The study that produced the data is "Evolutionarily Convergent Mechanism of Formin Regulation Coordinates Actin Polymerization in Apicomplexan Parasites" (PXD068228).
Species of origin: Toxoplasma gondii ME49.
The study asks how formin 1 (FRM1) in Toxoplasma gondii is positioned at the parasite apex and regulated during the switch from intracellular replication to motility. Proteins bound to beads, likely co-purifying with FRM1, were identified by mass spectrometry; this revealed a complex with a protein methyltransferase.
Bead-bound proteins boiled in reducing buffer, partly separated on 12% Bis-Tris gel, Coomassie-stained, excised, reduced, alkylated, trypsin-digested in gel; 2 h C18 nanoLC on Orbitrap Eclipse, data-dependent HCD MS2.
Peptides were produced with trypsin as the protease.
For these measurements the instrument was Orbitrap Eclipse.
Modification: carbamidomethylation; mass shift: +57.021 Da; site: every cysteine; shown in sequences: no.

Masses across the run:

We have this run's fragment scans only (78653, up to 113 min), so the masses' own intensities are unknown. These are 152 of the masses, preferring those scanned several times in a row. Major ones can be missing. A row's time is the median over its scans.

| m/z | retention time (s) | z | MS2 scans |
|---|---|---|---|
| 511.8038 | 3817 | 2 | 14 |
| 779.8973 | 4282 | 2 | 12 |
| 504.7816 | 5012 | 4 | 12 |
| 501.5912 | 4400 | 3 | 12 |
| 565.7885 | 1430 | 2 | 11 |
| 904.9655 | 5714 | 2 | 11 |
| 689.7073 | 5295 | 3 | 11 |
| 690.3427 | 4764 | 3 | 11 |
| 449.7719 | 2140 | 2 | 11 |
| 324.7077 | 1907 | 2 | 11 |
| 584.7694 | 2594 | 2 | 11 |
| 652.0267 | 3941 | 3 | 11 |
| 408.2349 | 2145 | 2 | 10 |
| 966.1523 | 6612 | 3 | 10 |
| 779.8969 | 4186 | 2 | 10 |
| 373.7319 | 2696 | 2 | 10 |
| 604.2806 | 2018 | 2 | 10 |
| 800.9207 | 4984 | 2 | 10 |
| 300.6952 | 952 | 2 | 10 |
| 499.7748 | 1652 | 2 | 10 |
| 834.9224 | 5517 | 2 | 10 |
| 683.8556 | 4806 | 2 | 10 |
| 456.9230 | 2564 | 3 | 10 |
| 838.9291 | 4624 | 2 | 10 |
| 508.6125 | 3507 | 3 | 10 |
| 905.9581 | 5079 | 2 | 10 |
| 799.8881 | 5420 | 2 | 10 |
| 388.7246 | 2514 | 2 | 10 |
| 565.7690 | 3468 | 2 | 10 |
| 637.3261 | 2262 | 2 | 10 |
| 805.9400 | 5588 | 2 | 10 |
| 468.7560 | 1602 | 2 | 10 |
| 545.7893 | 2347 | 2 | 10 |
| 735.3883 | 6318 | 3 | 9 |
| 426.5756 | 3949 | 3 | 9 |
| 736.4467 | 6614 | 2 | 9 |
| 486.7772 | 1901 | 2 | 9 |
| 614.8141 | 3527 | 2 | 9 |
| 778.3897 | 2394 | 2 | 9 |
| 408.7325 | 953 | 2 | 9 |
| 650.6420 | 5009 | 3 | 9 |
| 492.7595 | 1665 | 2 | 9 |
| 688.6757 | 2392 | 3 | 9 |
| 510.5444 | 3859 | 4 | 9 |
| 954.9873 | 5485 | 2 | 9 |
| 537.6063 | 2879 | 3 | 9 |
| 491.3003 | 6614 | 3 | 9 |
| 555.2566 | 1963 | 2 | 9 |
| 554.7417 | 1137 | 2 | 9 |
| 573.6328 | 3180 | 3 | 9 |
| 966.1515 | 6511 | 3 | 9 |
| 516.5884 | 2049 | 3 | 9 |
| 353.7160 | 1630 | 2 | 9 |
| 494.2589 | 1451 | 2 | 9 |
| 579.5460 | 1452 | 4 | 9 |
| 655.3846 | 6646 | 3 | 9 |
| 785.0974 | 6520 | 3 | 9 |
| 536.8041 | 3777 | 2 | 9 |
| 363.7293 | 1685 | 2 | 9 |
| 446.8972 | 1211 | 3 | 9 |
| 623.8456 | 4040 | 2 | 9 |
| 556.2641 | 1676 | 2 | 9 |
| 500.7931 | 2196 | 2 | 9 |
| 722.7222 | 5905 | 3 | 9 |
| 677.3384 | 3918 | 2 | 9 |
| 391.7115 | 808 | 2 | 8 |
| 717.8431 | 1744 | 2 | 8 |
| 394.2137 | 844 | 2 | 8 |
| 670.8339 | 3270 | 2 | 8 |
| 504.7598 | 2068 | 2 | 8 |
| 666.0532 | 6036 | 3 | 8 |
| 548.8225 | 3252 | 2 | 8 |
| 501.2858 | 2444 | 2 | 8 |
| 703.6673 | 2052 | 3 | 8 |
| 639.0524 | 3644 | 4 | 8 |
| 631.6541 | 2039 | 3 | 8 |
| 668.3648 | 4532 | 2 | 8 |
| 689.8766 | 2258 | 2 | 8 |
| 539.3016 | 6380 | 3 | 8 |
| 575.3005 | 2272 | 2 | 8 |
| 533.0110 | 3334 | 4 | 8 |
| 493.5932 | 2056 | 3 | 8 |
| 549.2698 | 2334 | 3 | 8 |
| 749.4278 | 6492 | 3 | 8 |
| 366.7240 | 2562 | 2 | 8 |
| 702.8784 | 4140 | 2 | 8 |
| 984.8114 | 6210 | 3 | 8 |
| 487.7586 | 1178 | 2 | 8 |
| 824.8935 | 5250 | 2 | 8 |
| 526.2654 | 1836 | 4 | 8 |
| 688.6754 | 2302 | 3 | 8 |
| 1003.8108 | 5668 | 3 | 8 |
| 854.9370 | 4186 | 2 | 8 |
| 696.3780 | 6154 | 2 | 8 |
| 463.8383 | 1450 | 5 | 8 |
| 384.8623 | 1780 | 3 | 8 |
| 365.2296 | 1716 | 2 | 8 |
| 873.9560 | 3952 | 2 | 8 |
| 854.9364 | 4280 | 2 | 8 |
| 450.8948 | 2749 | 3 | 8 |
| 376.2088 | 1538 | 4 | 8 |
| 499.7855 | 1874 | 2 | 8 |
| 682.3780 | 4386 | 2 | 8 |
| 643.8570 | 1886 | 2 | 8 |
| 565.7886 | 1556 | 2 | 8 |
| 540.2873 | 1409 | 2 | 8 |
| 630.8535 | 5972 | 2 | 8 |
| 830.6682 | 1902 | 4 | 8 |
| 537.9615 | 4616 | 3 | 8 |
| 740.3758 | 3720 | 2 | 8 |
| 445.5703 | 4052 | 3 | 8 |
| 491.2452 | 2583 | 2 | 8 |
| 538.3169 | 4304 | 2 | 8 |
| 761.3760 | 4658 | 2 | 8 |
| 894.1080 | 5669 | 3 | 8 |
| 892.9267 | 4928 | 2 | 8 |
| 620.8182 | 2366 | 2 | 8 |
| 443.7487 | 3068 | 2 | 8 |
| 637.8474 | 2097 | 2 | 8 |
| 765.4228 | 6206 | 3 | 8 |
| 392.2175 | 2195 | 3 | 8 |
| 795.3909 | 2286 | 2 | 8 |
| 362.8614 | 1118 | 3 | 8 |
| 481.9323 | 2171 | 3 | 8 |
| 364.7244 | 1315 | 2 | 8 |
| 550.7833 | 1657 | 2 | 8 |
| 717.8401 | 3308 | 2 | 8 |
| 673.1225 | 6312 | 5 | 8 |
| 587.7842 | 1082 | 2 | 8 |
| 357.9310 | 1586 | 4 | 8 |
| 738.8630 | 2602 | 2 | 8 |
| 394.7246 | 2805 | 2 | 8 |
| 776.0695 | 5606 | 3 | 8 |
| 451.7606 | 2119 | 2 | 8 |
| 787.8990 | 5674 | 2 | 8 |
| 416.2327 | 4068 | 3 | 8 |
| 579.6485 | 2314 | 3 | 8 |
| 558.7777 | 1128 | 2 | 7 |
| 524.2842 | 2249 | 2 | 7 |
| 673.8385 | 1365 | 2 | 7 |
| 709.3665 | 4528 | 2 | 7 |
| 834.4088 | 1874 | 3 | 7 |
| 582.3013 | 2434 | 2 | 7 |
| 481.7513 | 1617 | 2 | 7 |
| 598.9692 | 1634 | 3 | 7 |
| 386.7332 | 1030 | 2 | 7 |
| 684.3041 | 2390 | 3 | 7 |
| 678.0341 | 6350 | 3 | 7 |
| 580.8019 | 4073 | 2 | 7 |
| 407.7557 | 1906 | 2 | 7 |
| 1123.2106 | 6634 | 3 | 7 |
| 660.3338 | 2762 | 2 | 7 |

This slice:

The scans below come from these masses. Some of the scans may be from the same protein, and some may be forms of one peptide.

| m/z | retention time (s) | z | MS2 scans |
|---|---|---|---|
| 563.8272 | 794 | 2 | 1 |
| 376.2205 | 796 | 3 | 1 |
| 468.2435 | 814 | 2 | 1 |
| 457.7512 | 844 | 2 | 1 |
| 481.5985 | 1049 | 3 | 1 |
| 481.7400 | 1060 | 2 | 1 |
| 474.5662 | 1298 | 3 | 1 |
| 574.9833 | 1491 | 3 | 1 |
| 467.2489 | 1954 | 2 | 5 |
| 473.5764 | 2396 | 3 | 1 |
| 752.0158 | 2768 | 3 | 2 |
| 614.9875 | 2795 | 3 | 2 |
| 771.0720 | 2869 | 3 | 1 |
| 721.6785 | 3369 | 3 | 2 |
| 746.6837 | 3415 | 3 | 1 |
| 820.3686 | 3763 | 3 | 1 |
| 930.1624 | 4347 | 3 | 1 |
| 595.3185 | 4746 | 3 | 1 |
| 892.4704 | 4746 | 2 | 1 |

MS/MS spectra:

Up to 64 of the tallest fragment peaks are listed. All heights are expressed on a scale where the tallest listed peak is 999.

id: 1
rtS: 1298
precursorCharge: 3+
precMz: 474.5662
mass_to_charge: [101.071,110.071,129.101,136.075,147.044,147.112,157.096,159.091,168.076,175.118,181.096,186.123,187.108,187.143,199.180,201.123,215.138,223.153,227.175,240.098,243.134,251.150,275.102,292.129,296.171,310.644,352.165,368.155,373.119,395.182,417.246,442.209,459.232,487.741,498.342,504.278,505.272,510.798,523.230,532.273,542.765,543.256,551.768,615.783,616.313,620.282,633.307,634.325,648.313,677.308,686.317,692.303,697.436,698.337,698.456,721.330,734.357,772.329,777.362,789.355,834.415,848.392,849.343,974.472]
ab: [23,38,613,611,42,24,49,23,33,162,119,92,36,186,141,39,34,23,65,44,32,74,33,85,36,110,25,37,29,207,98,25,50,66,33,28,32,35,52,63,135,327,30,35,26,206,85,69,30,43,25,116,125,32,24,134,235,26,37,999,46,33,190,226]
Peptide candidates: {"GVYQGKPCDLER": 0.99}
Explained peaks: 175.118 is y1 | 417.246 is y3 | 532.273 is y4 | 692.303 is y5 | 789.355 is y6 | 395.182 is y6++ | 459.232 is y7++ | 974.472 is y8 | 487.741 is y8++ | 551.768 is y9++ | 633.307 is y10++ | 157.096 is b2 | 772.329 is y6-NH3 | 542.765 is y9-H2O++ | 543.256 is y9-NH3++ | 616.313 is b6-NH3 | 615.783 is b11-NH3++ | 129.101 is a2 | 186.123 is int(GK) | 215.138 is int(LE-CO) | 243.134 is int(LE) | 292.129 is int(YQ) | 373.119 is int(PCD) | 101.071 is immonium Q | 136.075 is immonium Y
Probably co-isolated: LLTPCSTR, 2+, precursor 474.25. Ions: 227.175 is b2 | 523.230 is y4 | 620.282 is y5 | 721.330 is y6 | 834.415 is y7

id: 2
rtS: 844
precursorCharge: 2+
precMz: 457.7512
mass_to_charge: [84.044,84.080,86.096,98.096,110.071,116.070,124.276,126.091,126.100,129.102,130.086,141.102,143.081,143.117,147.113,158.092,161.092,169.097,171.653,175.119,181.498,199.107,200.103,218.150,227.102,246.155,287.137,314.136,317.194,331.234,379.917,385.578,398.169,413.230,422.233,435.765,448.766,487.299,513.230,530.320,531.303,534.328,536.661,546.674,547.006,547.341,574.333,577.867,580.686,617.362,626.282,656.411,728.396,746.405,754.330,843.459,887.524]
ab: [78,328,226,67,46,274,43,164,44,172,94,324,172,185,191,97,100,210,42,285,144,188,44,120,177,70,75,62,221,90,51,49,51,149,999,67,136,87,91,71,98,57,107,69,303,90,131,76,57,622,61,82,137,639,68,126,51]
Peptide candidates: {"APESAQLAK": 0.99}
Explained peaks: 147.113 is y1 | 218.150 is y2 | 331.234 is y3 | 617.362 is y6 | 746.405 is y7 | 843.459 is y8 | 422.233 is y8++ | 169.097 is b2 | 129.102 is y1-H2O | 130.086 is y1-NH3 | 728.396 is y7-H2O | 413.230 is y8-H2O++ | 141.102 is a2 | 199.107 is int(PE-CO) | 200.103 is int(AQ) | 227.102 is int(PE) | 287.137 is int(SAQ) | 314.136 is int(PES) | 513.230 is int(PESAQ) | 84.044 is immonium E-H2O | 84.080 is immonium K-NH3 | 86.096 is immonium L/I

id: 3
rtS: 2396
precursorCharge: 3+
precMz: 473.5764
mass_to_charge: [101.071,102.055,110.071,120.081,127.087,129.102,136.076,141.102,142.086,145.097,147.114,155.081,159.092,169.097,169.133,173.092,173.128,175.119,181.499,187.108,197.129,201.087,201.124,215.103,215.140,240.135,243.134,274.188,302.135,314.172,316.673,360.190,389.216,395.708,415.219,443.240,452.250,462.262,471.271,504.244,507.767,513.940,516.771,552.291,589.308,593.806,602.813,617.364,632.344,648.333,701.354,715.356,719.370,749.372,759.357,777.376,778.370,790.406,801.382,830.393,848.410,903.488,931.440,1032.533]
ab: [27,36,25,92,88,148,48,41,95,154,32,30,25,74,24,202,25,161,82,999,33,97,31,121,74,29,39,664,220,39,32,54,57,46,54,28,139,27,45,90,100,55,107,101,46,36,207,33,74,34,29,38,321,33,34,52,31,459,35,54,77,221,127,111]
Peptide candidates: {"DVTAELASKDDVR": 0.99}
Explained peaks: 175.119 is y1 | 274.188 is y2 | 389.216 is y3 | 504.244 is y4 | 632.344 is y5 | 316.673 is y5++ | 719.370 is y6 | 360.190 is y6++ | 790.406 is y7 | 395.708 is y7++ | 903.488 is y8 | 452.250 is y8++ | 1032.533 is y9 | 516.771 is y9++ | 552.291 is y10++ | 602.813 is y11++ | 215.103 is b2 | 701.354 is y6-H2O | 443.240 is y8-H2O++ | 507.767 is y9-H2O++ | 593.806 is y11-H2O++ | 187.108 is a2 | 145.097 is int(TA-CO) | 155.081 is int(TA-H2O) | 173.092 is int(TA) | 173.128 is int(VT-CO) | 201.087 is int(AE) | 201.124 is int(VT) | 215.140 is int(EL-CO) | 243.134 is int(EL) | 302.135 is int(TAE) | 314.172 is int(AEL) | 415.219 is int(TAEL) | 102.055 is immonium E

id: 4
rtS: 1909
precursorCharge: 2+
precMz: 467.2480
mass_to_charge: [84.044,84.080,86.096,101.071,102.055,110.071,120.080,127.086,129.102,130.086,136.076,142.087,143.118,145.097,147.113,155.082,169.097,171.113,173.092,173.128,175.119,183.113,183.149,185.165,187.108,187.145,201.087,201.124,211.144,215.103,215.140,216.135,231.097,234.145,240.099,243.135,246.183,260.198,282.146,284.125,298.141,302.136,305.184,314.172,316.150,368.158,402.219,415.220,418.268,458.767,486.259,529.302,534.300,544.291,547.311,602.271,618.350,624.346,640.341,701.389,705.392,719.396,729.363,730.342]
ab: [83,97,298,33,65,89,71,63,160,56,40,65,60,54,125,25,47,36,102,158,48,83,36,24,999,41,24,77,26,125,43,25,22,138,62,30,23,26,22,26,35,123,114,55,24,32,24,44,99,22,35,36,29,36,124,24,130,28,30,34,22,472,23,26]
Against scan 3, this peptide measures about 485.23 Da lighter. Shared peaks include scan 3's b2. Shifted by that mass: that scan's y5 to 147.113 (y1 here), y6 to 234.145 (y2 here), y7 to 305.184 (y3 here), y8 to 418.268 (y4 here), y9 to 547.311 (y5 here).
Peptide candidates: {"DVTAELASK": 0.99}
Explained peaks: 147.113 is y1 | 234.145 is y2 | 305.184 is y3 | 418.268 is y4 | 547.311 is y5 | 618.350 is y6 | 719.396 is y7 | 215.103 is b2 | 316.150 is b3 | 129.102 is y1-H2O | 130.086 is y1-NH3 | 216.135 is y2-H2O | 201.124 is y4-NH3++ | 529.302 is y5-H2O | 701.389 is y7-H2O | 298.141 is b3-H2O | 187.108 is a2 | 145.097 is int(TA-CO) | 155.082 is int(TA-H2O) | 173.092 is int(TA) | 201.087 is int(AE) | 215.140 is int(EL-CO) | 243.135 is int(EL) | 284.125 is int(TAE-H2O) | 302.136 is int(TAE) | 314.172 is int(AEL) | 415.220 is int(TAEL) | 84.044 is immonium E-H2O | 84.080 is immonium K-NH3 | 86.096 is immonium L/I | 102.055 is immonium E

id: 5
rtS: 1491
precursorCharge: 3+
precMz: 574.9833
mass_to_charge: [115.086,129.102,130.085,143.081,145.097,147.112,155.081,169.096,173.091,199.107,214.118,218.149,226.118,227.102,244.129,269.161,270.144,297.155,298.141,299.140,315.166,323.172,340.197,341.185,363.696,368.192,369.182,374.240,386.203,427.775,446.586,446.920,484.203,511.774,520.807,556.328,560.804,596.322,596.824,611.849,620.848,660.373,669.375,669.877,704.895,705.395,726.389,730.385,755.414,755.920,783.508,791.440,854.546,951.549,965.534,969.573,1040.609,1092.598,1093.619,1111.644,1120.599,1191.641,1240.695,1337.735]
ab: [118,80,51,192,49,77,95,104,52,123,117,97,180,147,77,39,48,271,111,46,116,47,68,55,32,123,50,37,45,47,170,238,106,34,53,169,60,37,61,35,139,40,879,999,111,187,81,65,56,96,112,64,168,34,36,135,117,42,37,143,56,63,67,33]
Peptide candidates: {"AAATAPEAADAPKAAVVAK": 0.99}
Explained peaks: 147.112 is y1 | 218.149 is y2 | 783.508 is y8 | 854.546 is y9 | 427.775 is y9++ | 969.573 is y10 | 1040.609 is y11 | 520.807 is y11++ | 1111.644 is y12 | 556.328 is y12++ | 1240.695 is y13 | 620.848 is y13++ | 1337.735 is y14 | 669.375 is y14++ | 704.895 is y15++ | 755.414 is y16++ | 143.081 is b2 | 214.118 is b3 | 315.166 is b4 | 386.203 is b5 | 129.102 is y1-H2O | 130.085 is y1-NH3 | 951.549 is y10-H2O | 611.849 is y13-H2O++ | 660.373 is y14-H2O++ | 297.155 is b4-H2O | 368.192 is b5-H2O | 115.086 is a2 | 145.097 is int(AT-CO) | 155.081 is int(AT-H2O) | 169.096 is int(AP) | 173.091 is int(AT) | 199.107 is int(PE-CO) | 226.118 is int(AAT-H2O) | 227.102 is int(PE) | 244.129 is int(AAT) | 270.144 is int(TAP) | 298.141 is int(APE) | 484.203 is int(PEAAD) | 669.877 is y14++ iso1 | 705.395 is y15++ iso1 | 755.920 is y16++ iso1

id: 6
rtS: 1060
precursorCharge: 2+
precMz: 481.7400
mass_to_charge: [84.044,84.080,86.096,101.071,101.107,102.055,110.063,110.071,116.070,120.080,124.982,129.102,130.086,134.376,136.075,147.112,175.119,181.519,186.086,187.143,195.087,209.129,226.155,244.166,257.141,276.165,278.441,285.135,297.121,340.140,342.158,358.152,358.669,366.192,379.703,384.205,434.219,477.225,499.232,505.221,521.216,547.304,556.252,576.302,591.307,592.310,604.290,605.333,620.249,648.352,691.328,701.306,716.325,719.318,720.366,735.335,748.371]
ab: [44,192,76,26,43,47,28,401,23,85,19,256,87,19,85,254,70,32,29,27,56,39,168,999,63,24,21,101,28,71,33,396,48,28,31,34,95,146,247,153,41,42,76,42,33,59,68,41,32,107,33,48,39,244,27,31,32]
Peptide candidates: {"YGHFVDPK": 0.99}
Explained peaks: 147.112 is y1 | 244.166 is y2 | 605.333 is y5 | 358.152 is b3 | 505.221 is b4 | 604.290 is b5 | 719.318 is b6 | 129.102 is y1-H2O | 130.086 is y1-NH3 | 226.155 is y2-H2O | 340.140 is b3-H2O | 701.306 is b6-H2O | 477.225 is a4 | 195.087 is int(GH) | 257.141 is int(HF-CO) | 285.135 is int(HF) | 342.158 is int(GHF) | 384.205 is int(HFV) | 499.232 is int(HFVD) | 84.080 is immonium K-NH3 | 101.107 is immonium K | 110.071 is immonium H | 120.080 is immonium F | 136.075 is immonium Y

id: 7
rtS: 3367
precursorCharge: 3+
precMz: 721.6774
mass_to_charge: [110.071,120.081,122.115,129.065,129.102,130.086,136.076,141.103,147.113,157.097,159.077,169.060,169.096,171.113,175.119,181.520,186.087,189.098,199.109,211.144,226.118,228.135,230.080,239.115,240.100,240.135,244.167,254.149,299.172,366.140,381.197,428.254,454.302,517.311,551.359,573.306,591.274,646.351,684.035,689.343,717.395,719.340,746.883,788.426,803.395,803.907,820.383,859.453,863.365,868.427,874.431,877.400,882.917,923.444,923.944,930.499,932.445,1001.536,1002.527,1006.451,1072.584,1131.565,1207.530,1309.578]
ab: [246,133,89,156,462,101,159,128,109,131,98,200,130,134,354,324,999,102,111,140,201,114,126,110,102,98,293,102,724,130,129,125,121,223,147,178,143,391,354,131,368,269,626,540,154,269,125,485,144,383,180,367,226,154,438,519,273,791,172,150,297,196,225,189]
Peptide candidates: {"GGGQQENPADHAAAAAAELTQR": 0.99}
Explained peaks: 175.119 is y1 | 517.311 is y4 | 646.351 is y5 | 717.395 is y6 | 788.426 is y7 | 859.453 is y8 | 930.499 is y9 | 1001.536 is y10 | 1072.584 is y11 | 746.883 is y15++ | 803.907 is y16++ | 868.427 is y17++ | 932.445 is y18++ | 689.343 is y14-H2O++ | 923.444 is y18-H2O++ | 923.944 is y18-NH3++ | 141.103 is int(PA-CO) | 169.096 is int(PA) | 186.087 is int(GQ) | 110.071 is immonium H

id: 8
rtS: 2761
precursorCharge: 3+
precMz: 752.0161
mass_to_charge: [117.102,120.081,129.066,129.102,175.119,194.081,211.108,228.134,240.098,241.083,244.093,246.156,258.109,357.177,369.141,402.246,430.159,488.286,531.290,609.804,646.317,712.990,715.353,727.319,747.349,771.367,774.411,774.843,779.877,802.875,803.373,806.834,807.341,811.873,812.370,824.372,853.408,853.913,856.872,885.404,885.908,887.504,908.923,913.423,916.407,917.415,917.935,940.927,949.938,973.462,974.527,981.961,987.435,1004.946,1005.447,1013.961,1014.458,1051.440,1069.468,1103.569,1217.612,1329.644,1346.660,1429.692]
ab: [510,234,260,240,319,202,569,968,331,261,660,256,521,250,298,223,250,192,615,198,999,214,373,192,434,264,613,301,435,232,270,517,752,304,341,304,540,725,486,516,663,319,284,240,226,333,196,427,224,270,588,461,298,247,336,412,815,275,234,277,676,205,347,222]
Peptide candidates: {"VQEQFEM[+15.9949]ENESLKDENLR": 0.99}
Explained peaks: 175.119 is y1 | 402.246 is y3 | 531.290 is y4 | 646.317 is y5 | 774.411 is y6 | 974.527 is y8 | 1103.569 is y9 | 1217.612 is y10 | 1346.660 is y11 | 747.349 is y12++ | 811.873 is y13++ | 885.404 is y14++ | 1013.961 is y16++ | 228.134 is b2 | 357.177 is b3 | 1429.692 is y12-CH4SO | 715.353 is y12-CH4SO++ | 779.877 is y13-CH4SO++ | 853.408 is y14-CH4SO++ | 940.927 is y15-NH3++ | 981.961 is y16-CH4SO++ | 1004.946 is y16-H2O++ | 1005.447 is y16-NH3++ | 1069.468 is y17-NH3++ | 211.108 is b2-NH3 | 240.098 is int(QE-H2O) | 244.093 is int(EN) | 258.109 is int(QE) | 120.081 is immonium F | 812.370 is y13++ iso1 | 853.913 is y14-CH4SO++ iso1 | 885.908 is y14++ iso1 | 1014.458 is y16++ iso1

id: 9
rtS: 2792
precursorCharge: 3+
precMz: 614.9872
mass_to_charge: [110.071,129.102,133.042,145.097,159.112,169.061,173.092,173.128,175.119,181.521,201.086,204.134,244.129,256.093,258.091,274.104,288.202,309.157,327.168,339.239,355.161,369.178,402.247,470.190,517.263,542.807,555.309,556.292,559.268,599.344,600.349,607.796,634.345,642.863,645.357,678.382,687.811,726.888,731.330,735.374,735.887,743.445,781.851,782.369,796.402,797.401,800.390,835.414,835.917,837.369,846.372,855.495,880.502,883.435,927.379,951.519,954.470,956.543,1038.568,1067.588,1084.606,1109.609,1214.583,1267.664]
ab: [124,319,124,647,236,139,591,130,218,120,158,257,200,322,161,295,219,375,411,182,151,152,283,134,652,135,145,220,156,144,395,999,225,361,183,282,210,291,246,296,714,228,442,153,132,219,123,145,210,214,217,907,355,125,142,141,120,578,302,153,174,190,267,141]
Peptide candidates: {"EGSVDASLQTPLKPTDGK": 0.99}
Explained peaks: 204.134 is y2 | 517.263 is y5 | 645.357 is y6 | 855.495 is y8 | 956.543 is y9 | 1084.606 is y10 | 542.807 is y10++ | 599.344 is y11++ | 642.863 is y12++ | 678.382 is y13++ | 274.104 is b3 | 129.102 is y1-H2O | 634.345 is y12-NH3++ | 726.888 is y14-H2O++ | 169.061 is b2-H2O | 256.093 is b3-H2O | 355.161 is b4-H2O | 470.190 is b5-H2O | 309.157 is int(QTP-H2O) | 327.168 is int(QTP) | 339.239 is int(PLK)
Probably co-isolated: TAAESDSAASAHELVGLGR, 3+, precursor 614.64. Ions: 173.092 is b2 | 175.119 is y1 | 244.129 is b3 | 402.247 is y4 | 743.445 is y7 | 880.502 is y8 | 1038.568 is y10 | 1109.609 is y11

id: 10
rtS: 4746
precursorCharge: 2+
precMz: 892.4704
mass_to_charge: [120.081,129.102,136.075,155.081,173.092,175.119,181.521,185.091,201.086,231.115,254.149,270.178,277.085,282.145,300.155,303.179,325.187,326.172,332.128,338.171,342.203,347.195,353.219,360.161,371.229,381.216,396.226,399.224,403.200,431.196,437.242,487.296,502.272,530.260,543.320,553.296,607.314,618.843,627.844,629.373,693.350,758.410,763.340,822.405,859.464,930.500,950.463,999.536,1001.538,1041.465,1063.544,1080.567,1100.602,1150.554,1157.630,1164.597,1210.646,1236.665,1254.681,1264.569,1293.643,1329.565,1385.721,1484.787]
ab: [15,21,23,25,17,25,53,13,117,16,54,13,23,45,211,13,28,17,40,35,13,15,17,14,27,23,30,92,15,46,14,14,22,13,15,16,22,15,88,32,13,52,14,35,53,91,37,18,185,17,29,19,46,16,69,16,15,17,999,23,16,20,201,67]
Peptide candidates: {"EAVVMPGVAATEAAALQR": 0.99}
Explained peaks: 175.119 is y1 | 303.179 is y2 | 487.296 is y4 | 629.373 is y6 | 758.410 is y7 | 859.464 is y8 | 930.500 is y9 | 1001.538 is y10 | 1100.602 is y11 | 1157.630 is y12 | 1254.681 is y13 | 627.844 is y13++ | 1385.721 is y14 | 1484.787 is y15 | 201.086 is b2 | 300.155 is b3 | 399.224 is b4 | 530.260 is b5 | 1236.665 is y13-H2O | 618.843 is y13-H2O++ | 282.145 is b3-H2O | 381.216 is b4-H2O | 173.092 is a2 | 371.229 is a4 | 502.272 is a5 | 155.081 is int(PG) | 231.115 is int(VM) | 254.149 is int(PGV) | 325.187 is int(PGVA) | 396.226 is int(PGVAA)

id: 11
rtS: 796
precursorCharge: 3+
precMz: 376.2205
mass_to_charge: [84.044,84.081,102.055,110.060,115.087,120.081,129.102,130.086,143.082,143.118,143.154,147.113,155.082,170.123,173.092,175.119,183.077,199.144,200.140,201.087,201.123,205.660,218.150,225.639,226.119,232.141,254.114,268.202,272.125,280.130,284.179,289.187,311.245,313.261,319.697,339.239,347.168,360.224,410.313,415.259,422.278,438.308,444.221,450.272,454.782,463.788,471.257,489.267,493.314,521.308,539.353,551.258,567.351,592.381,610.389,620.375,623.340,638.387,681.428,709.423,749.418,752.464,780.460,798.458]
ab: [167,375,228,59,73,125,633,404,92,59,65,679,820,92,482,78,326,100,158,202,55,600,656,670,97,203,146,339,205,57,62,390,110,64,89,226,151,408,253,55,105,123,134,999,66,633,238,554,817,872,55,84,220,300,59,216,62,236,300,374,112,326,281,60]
Peptide candidates: {"EAPK[+42.0470]AVEAAAK": 0.90}
Explained peaks: 147.113 is y1 | 218.150 is y2 | 289.187 is y3 | 360.224 is y4 | 489.267 is y5 | 415.259 is y8++ | 463.788 is y9++ | 201.087 is b2 | 638.387 is b6 | 319.697 is b6++ | 129.102 is y1-H2O | 130.086 is y1-NH3 | 200.140 is y2-H2O | 201.123 is y2-NH3 | 471.257 is y5-H2O | 454.782 is y9-H2O++ | 183.077 is b2-H2O | 280.130 is b3-H2O | 450.272 is b4-H2O | 225.639 is b4-H2O++ | 521.308 is b5-H2O | 620.375 is b6-H2O | 749.418 is b7-H2O | 102.055 is a1 | 173.092 is a2 | 610.389 is a6 | 115.087 is int(AA-CO) | 143.082 is int(AA) | 254.114 is int(EAA-H2O) | 268.202 is int(PK[+42.0470]) | 272.125 is int(EAA) | 339.239 is int(APK[+42.0470]) | 438.308 is int(PK[+42.0470]AV) | 567.351 is int(PK[+42.0470]AVE) | 84.044 is immonium E-H2O | 84.081 is immonium K-NH3

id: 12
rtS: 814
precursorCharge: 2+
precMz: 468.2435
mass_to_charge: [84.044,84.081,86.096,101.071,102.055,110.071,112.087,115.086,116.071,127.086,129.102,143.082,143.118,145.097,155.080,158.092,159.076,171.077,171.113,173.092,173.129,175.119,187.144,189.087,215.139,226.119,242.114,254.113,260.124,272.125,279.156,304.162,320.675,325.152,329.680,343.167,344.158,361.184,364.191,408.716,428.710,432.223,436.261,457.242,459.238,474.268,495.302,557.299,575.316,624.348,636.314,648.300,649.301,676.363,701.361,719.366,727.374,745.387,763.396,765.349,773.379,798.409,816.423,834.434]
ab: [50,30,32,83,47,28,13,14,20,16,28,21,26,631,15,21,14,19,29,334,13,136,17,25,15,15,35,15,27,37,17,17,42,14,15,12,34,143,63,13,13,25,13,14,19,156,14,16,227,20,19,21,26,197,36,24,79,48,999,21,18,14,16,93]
Peptide candidates: {"TASTTLGER": 0.99}
Explained peaks: 175.119 is y1 | 304.162 is y2 | 361.184 is y3 | 474.268 is y4 | 575.316 is y5 | 676.363 is y6 | 763.396 is y7 | 834.434 is y8 | 173.092 is b2 | 260.124 is b3 | 158.092 is y1-NH3 | 344.158 is y3-NH3 | 457.242 is y4-NH3 | 279.156 is y5-H2O++ | 329.680 is y6-H2O++ | 745.387 is y7-H2O | 816.423 is y8-H2O | 408.716 is y8-H2O++ | 155.080 is b2-H2O | 242.114 is b3-H2O | 557.299 is b6-H2O | 145.097 is a2 | 459.238 is p-H2O++ | 143.118 is int(LG-CO) | 159.076 is int(AS) | 171.077 is int(ST-H2O) | 171.113 is int(LG) | 187.144 is int(TL-CO) | 189.087 is int(ST) | 215.139 is int(TL) | 84.044 is immonium E-H2O | 86.096 is immonium L/I | 102.055 is immonium E | 112.087 is immonium R-NH3

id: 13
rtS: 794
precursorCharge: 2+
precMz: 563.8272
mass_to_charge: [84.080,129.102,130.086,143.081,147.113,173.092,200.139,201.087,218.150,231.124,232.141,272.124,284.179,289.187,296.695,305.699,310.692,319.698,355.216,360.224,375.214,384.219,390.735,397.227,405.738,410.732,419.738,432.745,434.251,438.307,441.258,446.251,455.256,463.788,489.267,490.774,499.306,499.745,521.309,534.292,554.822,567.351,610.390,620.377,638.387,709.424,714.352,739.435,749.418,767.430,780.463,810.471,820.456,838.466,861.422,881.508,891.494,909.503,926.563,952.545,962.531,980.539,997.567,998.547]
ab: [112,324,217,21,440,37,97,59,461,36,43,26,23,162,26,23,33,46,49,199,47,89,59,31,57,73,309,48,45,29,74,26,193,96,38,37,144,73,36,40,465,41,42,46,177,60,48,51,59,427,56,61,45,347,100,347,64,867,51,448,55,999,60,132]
The same neutral mass as scan 11, at another charge and at about the same time. The peaks in common include scan 11's b6, b6++, y1, y2, y3, y4, y5 and y9++.
Peptide candidates: {"EAPK[+42.0470]AVEAAAK": 0.85}
Explained peaks: 147.113 is y1 | 218.150 is y2 | 289.187 is y3 | 360.224 is y4 | 489.267 is y5 | 926.563 is y9 | 463.788 is y9++ | 499.306 is y10++ | 201.087 is b2 | 638.387 is b6 | 319.698 is b6++ | 767.430 is b7 | 384.219 is b7++ | 838.466 is b8 | 419.738 is b8++ | 909.503 is b9 | 455.256 is b9++ | 980.539 is b10 | 490.774 is b10++ | 129.102 is y1-H2O | 130.086 is y1-NH3 | 200.139 is y2-H2O | 521.309 is b5-H2O | 620.377 is b6-H2O | 310.692 is b6-H2O++ | 749.418 is b7-H2O | 375.214 is b7-H2O++ | 820.456 is b8-H2O | 410.732 is b8-H2O++ | 891.494 is b9-H2O | 446.251 is b9-H2O++ | 962.531 is b10-H2O | 173.092 is a2 | 610.390 is a6 | 739.435 is a7 | 810.471 is a8 | 881.508 is a9 | 952.545 is a10 | 554.822 is p-H2O++ | 143.081 is int(AA) | 272.124 is int(EAA) | 438.307 is int(PK[+42.0470]AV) | 567.351 is int(PK[+42.0470]AVE) | 84.080 is immonium K-NH3

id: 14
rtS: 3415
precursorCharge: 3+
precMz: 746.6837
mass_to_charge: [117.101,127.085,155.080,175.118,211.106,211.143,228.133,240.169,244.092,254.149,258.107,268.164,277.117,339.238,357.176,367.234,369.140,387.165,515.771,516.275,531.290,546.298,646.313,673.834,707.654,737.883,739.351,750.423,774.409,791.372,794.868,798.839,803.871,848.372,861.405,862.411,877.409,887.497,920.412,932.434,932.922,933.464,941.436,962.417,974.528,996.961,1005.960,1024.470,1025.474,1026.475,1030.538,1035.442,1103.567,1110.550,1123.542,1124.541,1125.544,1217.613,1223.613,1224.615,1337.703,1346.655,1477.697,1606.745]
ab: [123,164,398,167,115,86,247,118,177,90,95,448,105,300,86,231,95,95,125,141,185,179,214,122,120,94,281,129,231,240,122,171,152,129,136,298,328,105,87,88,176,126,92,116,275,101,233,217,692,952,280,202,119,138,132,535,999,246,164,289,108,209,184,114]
Relative to scan 8, this peptide measures about 16.00 Da lighter. The peaks in common include scan 8's y1, y4, y5, y6, y8, y9, y10 and y11. Shifted by that mass, divided by the ion's charge: that scan's y12++ to 739.351, y13++ to 803.871, y14++ to 877.409, y16++ to 1005.960.
Peptide candidates: {"VQEQFEMENESLKDENLR": 0.99}
Explained peaks: 175.118 is y1 | 531.290 is y4 | 646.313 is y5 | 774.409 is y6 | 887.497 is y7 | 974.528 is y8 | 1103.567 is y9 | 1217.613 is y10 | 1346.655 is y11 | 673.834 is y11++ | 1477.697 is y12 | 739.351 is y12++ | 1606.745 is y13 | 803.871 is y13++ | 877.409 is y14++ | 941.436 is y15++ | 1005.960 is y16++ | 228.133 is b2 | 357.176 is b3 | 794.868 is y13-H2O++ | 932.434 is y15-H2O++ | 932.922 is y15-NH3++ | 996.961 is y16-H2O++ | 211.106 is b2-NH3
Probably co-isolated: GPLVVYAEDNGVTR, 2+, precursor 745.39. Ions: 155.080 is b2 | 268.164 is b3 | 367.234 is b4 | 546.298 is y5 | 861.405 is y8 | 1024.470 is y9 | 1123.542 is y10

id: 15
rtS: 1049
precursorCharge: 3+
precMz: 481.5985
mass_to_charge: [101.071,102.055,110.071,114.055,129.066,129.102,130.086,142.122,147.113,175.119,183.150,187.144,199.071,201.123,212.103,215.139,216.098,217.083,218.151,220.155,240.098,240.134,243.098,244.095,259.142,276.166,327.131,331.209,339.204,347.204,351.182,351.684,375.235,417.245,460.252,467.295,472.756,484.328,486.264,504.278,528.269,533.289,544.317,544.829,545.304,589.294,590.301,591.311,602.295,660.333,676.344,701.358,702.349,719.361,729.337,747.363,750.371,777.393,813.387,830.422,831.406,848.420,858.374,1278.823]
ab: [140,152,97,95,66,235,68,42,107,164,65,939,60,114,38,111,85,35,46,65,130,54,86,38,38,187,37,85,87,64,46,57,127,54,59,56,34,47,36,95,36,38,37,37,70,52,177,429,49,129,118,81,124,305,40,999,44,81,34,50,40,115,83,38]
Peptide candidates: {"KQPIQATMQAQAK": 0.90}
Explained peaks: 147.113 is y1 | 218.151 is y2 | 417.245 is y4 | 545.304 is y5 | 676.344 is y6 | 777.393 is y7 | 467.295 is b4 | 129.102 is y1-H2O | 130.086 is y1-NH3 | 201.123 is y2-NH3 | 830.422 is y8-H2O | 831.406 is y8-NH3 | 240.134 is b2-NH3 | 101.071 is immonium Q
Probably co-isolated: TISAEEGVR, 2+, precursor 481.25. Ions: 175.119 is y1 | 215.139 is b2 | 331.209 is y3 | 460.252 is y4 | 589.294 is y5 | 660.333 is y6 | 747.363 is y7

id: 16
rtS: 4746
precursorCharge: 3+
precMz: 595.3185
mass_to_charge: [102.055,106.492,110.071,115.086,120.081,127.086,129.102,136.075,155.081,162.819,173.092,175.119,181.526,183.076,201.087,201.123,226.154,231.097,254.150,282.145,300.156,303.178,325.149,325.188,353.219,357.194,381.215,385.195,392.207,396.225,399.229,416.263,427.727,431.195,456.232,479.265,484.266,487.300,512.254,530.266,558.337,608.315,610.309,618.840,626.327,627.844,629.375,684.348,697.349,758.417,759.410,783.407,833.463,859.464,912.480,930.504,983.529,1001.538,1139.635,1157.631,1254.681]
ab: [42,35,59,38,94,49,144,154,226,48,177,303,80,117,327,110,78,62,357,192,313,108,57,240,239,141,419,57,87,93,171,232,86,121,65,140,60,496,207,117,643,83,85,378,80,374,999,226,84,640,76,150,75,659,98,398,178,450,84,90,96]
Same neutral mass as scan 10, at another charge and at about the same time. Recurring here: that scan's y6, y7, y8, y9, y10, y12, y13 and y13++.
Peptide candidates: {"EAVVMPGVAATEAAALQR": 0.99}
Explained peaks: 175.119 is y1 | 303.178 is y2 | 416.263 is y3 | 487.300 is y4 | 558.337 is y5 | 629.375 is y6 | 758.417 is y7 | 859.464 is y8 | 930.504 is y9 | 1001.538 is y10 | 1157.631 is y12 | 1254.681 is y13 | 627.844 is y13++ | 201.087 is b2 | 300.156 is b3 | 399.229 is b4 | 530.266 is b5 | 684.348 is b7 | 783.407 is b8 | 983.529 is y10-H2O | 618.840 is y13-H2O++ | 183.076 is b2-H2O | 282.145 is b3-H2O | 381.215 is b4-H2O | 512.254 is b5-H2O | 102.055 is a1 | 173.092 is a2 | 127.086 is int(PG-CO) | 155.081 is int(PG) | 231.097 is int(TE) | 254.150 is int(PGV) | 325.188 is int(PGVA) | 385.195 is int(VMPG) | 396.225 is int(PGVAA)

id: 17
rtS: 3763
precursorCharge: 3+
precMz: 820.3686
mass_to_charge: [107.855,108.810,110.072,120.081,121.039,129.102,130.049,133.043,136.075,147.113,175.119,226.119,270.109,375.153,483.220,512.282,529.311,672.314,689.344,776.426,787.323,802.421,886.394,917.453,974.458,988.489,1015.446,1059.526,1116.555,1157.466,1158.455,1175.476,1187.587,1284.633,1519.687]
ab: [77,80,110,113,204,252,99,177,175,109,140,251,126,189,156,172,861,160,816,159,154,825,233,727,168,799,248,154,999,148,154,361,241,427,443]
Peptide candidates: {"SGETPSGNGVECPAGAADICPGSLR": 0.99}
Explained peaks: 175.119 is y1 | 529.311 is y5 | 689.344 is y6 | 802.421 is y7 | 917.453 is y8 | 988.489 is y9 | 1059.526 is y10 | 1116.555 is y11 | 1187.587 is y12 | 1284.633 is y13 | 375.153 is b4 | 787.323 is b9 | 886.394 is b10 | 1015.446 is b11 | 1175.476 is b12 | 512.282 is y5-NH3 | 672.314 is y6-NH3 | 1157.466 is b12-H2O | 1158.455 is b12-NH3 | 226.119 is int(PAG) | 483.220 is int(PAGAAD) | 133.043 is immonium C(cam)

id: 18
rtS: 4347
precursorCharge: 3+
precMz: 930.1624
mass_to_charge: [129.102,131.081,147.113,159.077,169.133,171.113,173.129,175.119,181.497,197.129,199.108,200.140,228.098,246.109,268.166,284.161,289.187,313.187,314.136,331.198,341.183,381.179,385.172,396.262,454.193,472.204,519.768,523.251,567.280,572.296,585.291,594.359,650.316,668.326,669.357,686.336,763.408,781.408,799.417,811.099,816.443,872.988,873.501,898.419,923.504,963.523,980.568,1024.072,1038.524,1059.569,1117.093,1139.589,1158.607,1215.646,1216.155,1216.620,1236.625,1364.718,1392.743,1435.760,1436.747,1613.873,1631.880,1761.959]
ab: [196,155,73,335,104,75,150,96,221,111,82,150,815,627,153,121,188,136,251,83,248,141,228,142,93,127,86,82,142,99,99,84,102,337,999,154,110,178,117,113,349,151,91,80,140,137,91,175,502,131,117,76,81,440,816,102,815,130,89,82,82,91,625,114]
Peptide candidates: {"SASLPTDASLTLPVAKPTPGSQPPADAAK": 0.99}
Explained peaks: 147.113 is y1 | 289.187 is y3 | 669.357 is y7 | 1038.524 is y11 | 519.768 is y11++ | 1236.625 is y13 | 1364.718 is y14 | 1435.760 is y15 | 1631.880 is y17 | 816.443 is y17++ | 872.988 is y18++ | 923.504 is y19++ | 1215.646 is y25++ | 159.077 is b2 | 246.109 is b3 | 129.102 is y1-H2O | 200.140 is y2-H2O | 1613.873 is y17-H2O | 1158.607 is y24-NH3++ | 228.098 is b3-H2O | 341.183 is b4-H2O | 131.081 is a2 | 169.133 is int(PV-CO) | 171.113 is int(VA) | 197.129 is int(PV) | 199.108 is int(PT) | 268.166 is int(PVA) | 314.136 is int(PTD) | 381.179 is int(PPAD) | 385.172 is int(PTDA) | 396.262 is int(PVAK) | 472.204 is int(PTDAS) | 523.251 is int(PPADAA) | 585.291 is int(PTDASL) | 594.359 is int(PVAKPT) | 1216.155 is y25++ iso1

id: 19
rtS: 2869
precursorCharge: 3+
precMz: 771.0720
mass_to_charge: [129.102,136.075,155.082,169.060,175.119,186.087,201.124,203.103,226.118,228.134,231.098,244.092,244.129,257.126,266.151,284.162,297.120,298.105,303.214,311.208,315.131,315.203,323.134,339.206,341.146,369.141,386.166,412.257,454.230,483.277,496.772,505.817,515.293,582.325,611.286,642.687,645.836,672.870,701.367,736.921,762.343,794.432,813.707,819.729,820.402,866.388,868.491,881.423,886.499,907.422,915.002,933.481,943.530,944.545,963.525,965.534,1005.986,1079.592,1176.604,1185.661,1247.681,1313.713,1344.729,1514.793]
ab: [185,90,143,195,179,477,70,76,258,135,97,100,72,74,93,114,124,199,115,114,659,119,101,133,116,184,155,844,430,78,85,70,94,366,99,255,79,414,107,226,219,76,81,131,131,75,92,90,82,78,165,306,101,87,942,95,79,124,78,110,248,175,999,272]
Peptide candidates: {"ANEAPGALDKPPAGGPSGAQLPPAK": 0.99}
Explained peaks: 315.203 is y3 | 412.257 is y4 | 868.491 is y9 | 965.534 is y10 | 483.277 is y10++ | 1079.592 is y12 | 1247.681 is y14 | 1344.729 is y15 | 672.870 is y15++ | 736.921 is y16++ | 794.432 is y17++ | 886.499 is y19++ | 915.002 is y20++ | 963.525 is y21++ | 186.087 is b2 | 315.131 is b3 | 386.166 is b4 | 611.286 is b7 | 129.102 is y1-H2O | 201.124 is y2-NH3 | 169.060 is b2-NH3 | 297.120 is b3-H2O | 298.105 is b3-NH3 | 369.141 is b4-NH3 | 155.082 is int(PG) | 226.118 is int(APG) | 244.092 is int(NE) | 244.129 is int(DK) | 257.126 is int(GAQ) | 266.151 is int(PPA) | 339.206 is int(QLP) | 454.230 is int(PGALD) | 582.325 is int(PGALDK)

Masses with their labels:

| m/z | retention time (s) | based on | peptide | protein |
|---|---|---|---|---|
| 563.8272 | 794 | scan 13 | EAPK[+42.0470]AVEAAAK | Uncharacterized protein (A0A7J6KCF9) |
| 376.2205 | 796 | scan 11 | EAPK[+42.0470]AVEAAAK | Uncharacterized protein (A0A7J6KCF9) |
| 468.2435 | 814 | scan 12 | TASTTLGER | Uncharacterized protein (A0A7J6KCF9) |
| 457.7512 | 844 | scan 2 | APESAQLAK | Uncharacterized protein (A0A7J6KCF9) |
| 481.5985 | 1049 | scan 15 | KQPIQATMQAQAK | Uncharacterized protein (A0A7J6KCF9) |
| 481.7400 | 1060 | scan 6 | YGHFVDPK | Uncharacterized protein (A0A7J6KCF9) |
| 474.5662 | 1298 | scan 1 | GVYQGKPCDLER | Uncharacterized protein (A0A7J6KCF9) |
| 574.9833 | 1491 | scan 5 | AAATAPEAADAPKAAVVAK | Uncharacterized protein (A0A7J6KCF9) |
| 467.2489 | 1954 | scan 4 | DVTAELASK | Uncharacterized protein (A0A7J6KCF9) |
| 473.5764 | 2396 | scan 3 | DVTAELASKDDVR | Uncharacterized protein (A0A7J6KCF9) |
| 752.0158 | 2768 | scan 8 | VQEQFEM[+15.9949]ENESLKDENLR | Uncharacterized protein (A0A7J6KCF9) |
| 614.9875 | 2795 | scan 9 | EGSVDASLQTPLKPTDGK | Uncharacterized protein (A0A7J6KCF9) |
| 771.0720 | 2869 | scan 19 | ANEAPGALDKPPAGGPSGAQLPPAK | Uncharacterized protein (A0A7J6KCF9) |
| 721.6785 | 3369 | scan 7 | GGGQQENPADHAAAAAAELTQR | Uncharacterized protein (A0A7J6KCF9) |
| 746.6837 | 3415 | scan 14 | VQEQFEMENESLKDENLR | Uncharacterized protein (A0A7J6KCF9) |
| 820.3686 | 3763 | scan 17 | SGETPSGNGVECPAGAADICPGSLR | Uncharacterized protein (A0A7J6KCF9) |
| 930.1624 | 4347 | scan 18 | SASLPTDASLTLPVAKPTPGSQPPADAAK | Uncharacterized protein (A0A7J6KCF9) |
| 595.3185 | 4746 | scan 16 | EAVVMPGVAATEAAALQR | Uncharacterized protein (A0A7J6KCF9) |
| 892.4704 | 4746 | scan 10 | EAVVMPGVAATEAAALQR | Uncharacterized protein (A0A7J6KCF9) |

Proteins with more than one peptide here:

- Scans 1, 2, 3, 4, 5, 6, 7, 8, 9, 10, 11, 12, 13, 14, 15, 16, 17, 18 and 19: 16 peptides of Uncharacterized protein (TGRH88_012910, A0A7J6KCF9). These scans cover residues 146-154, 252-259, 303-314, 361-373, 513-530, 585-602, 648-672, 753-770, 1313-1331, 2142-2163, 2272-2280, 2389-2399, 2698-2710, 2774-2798 and 2803-2831 of its 7911 residues.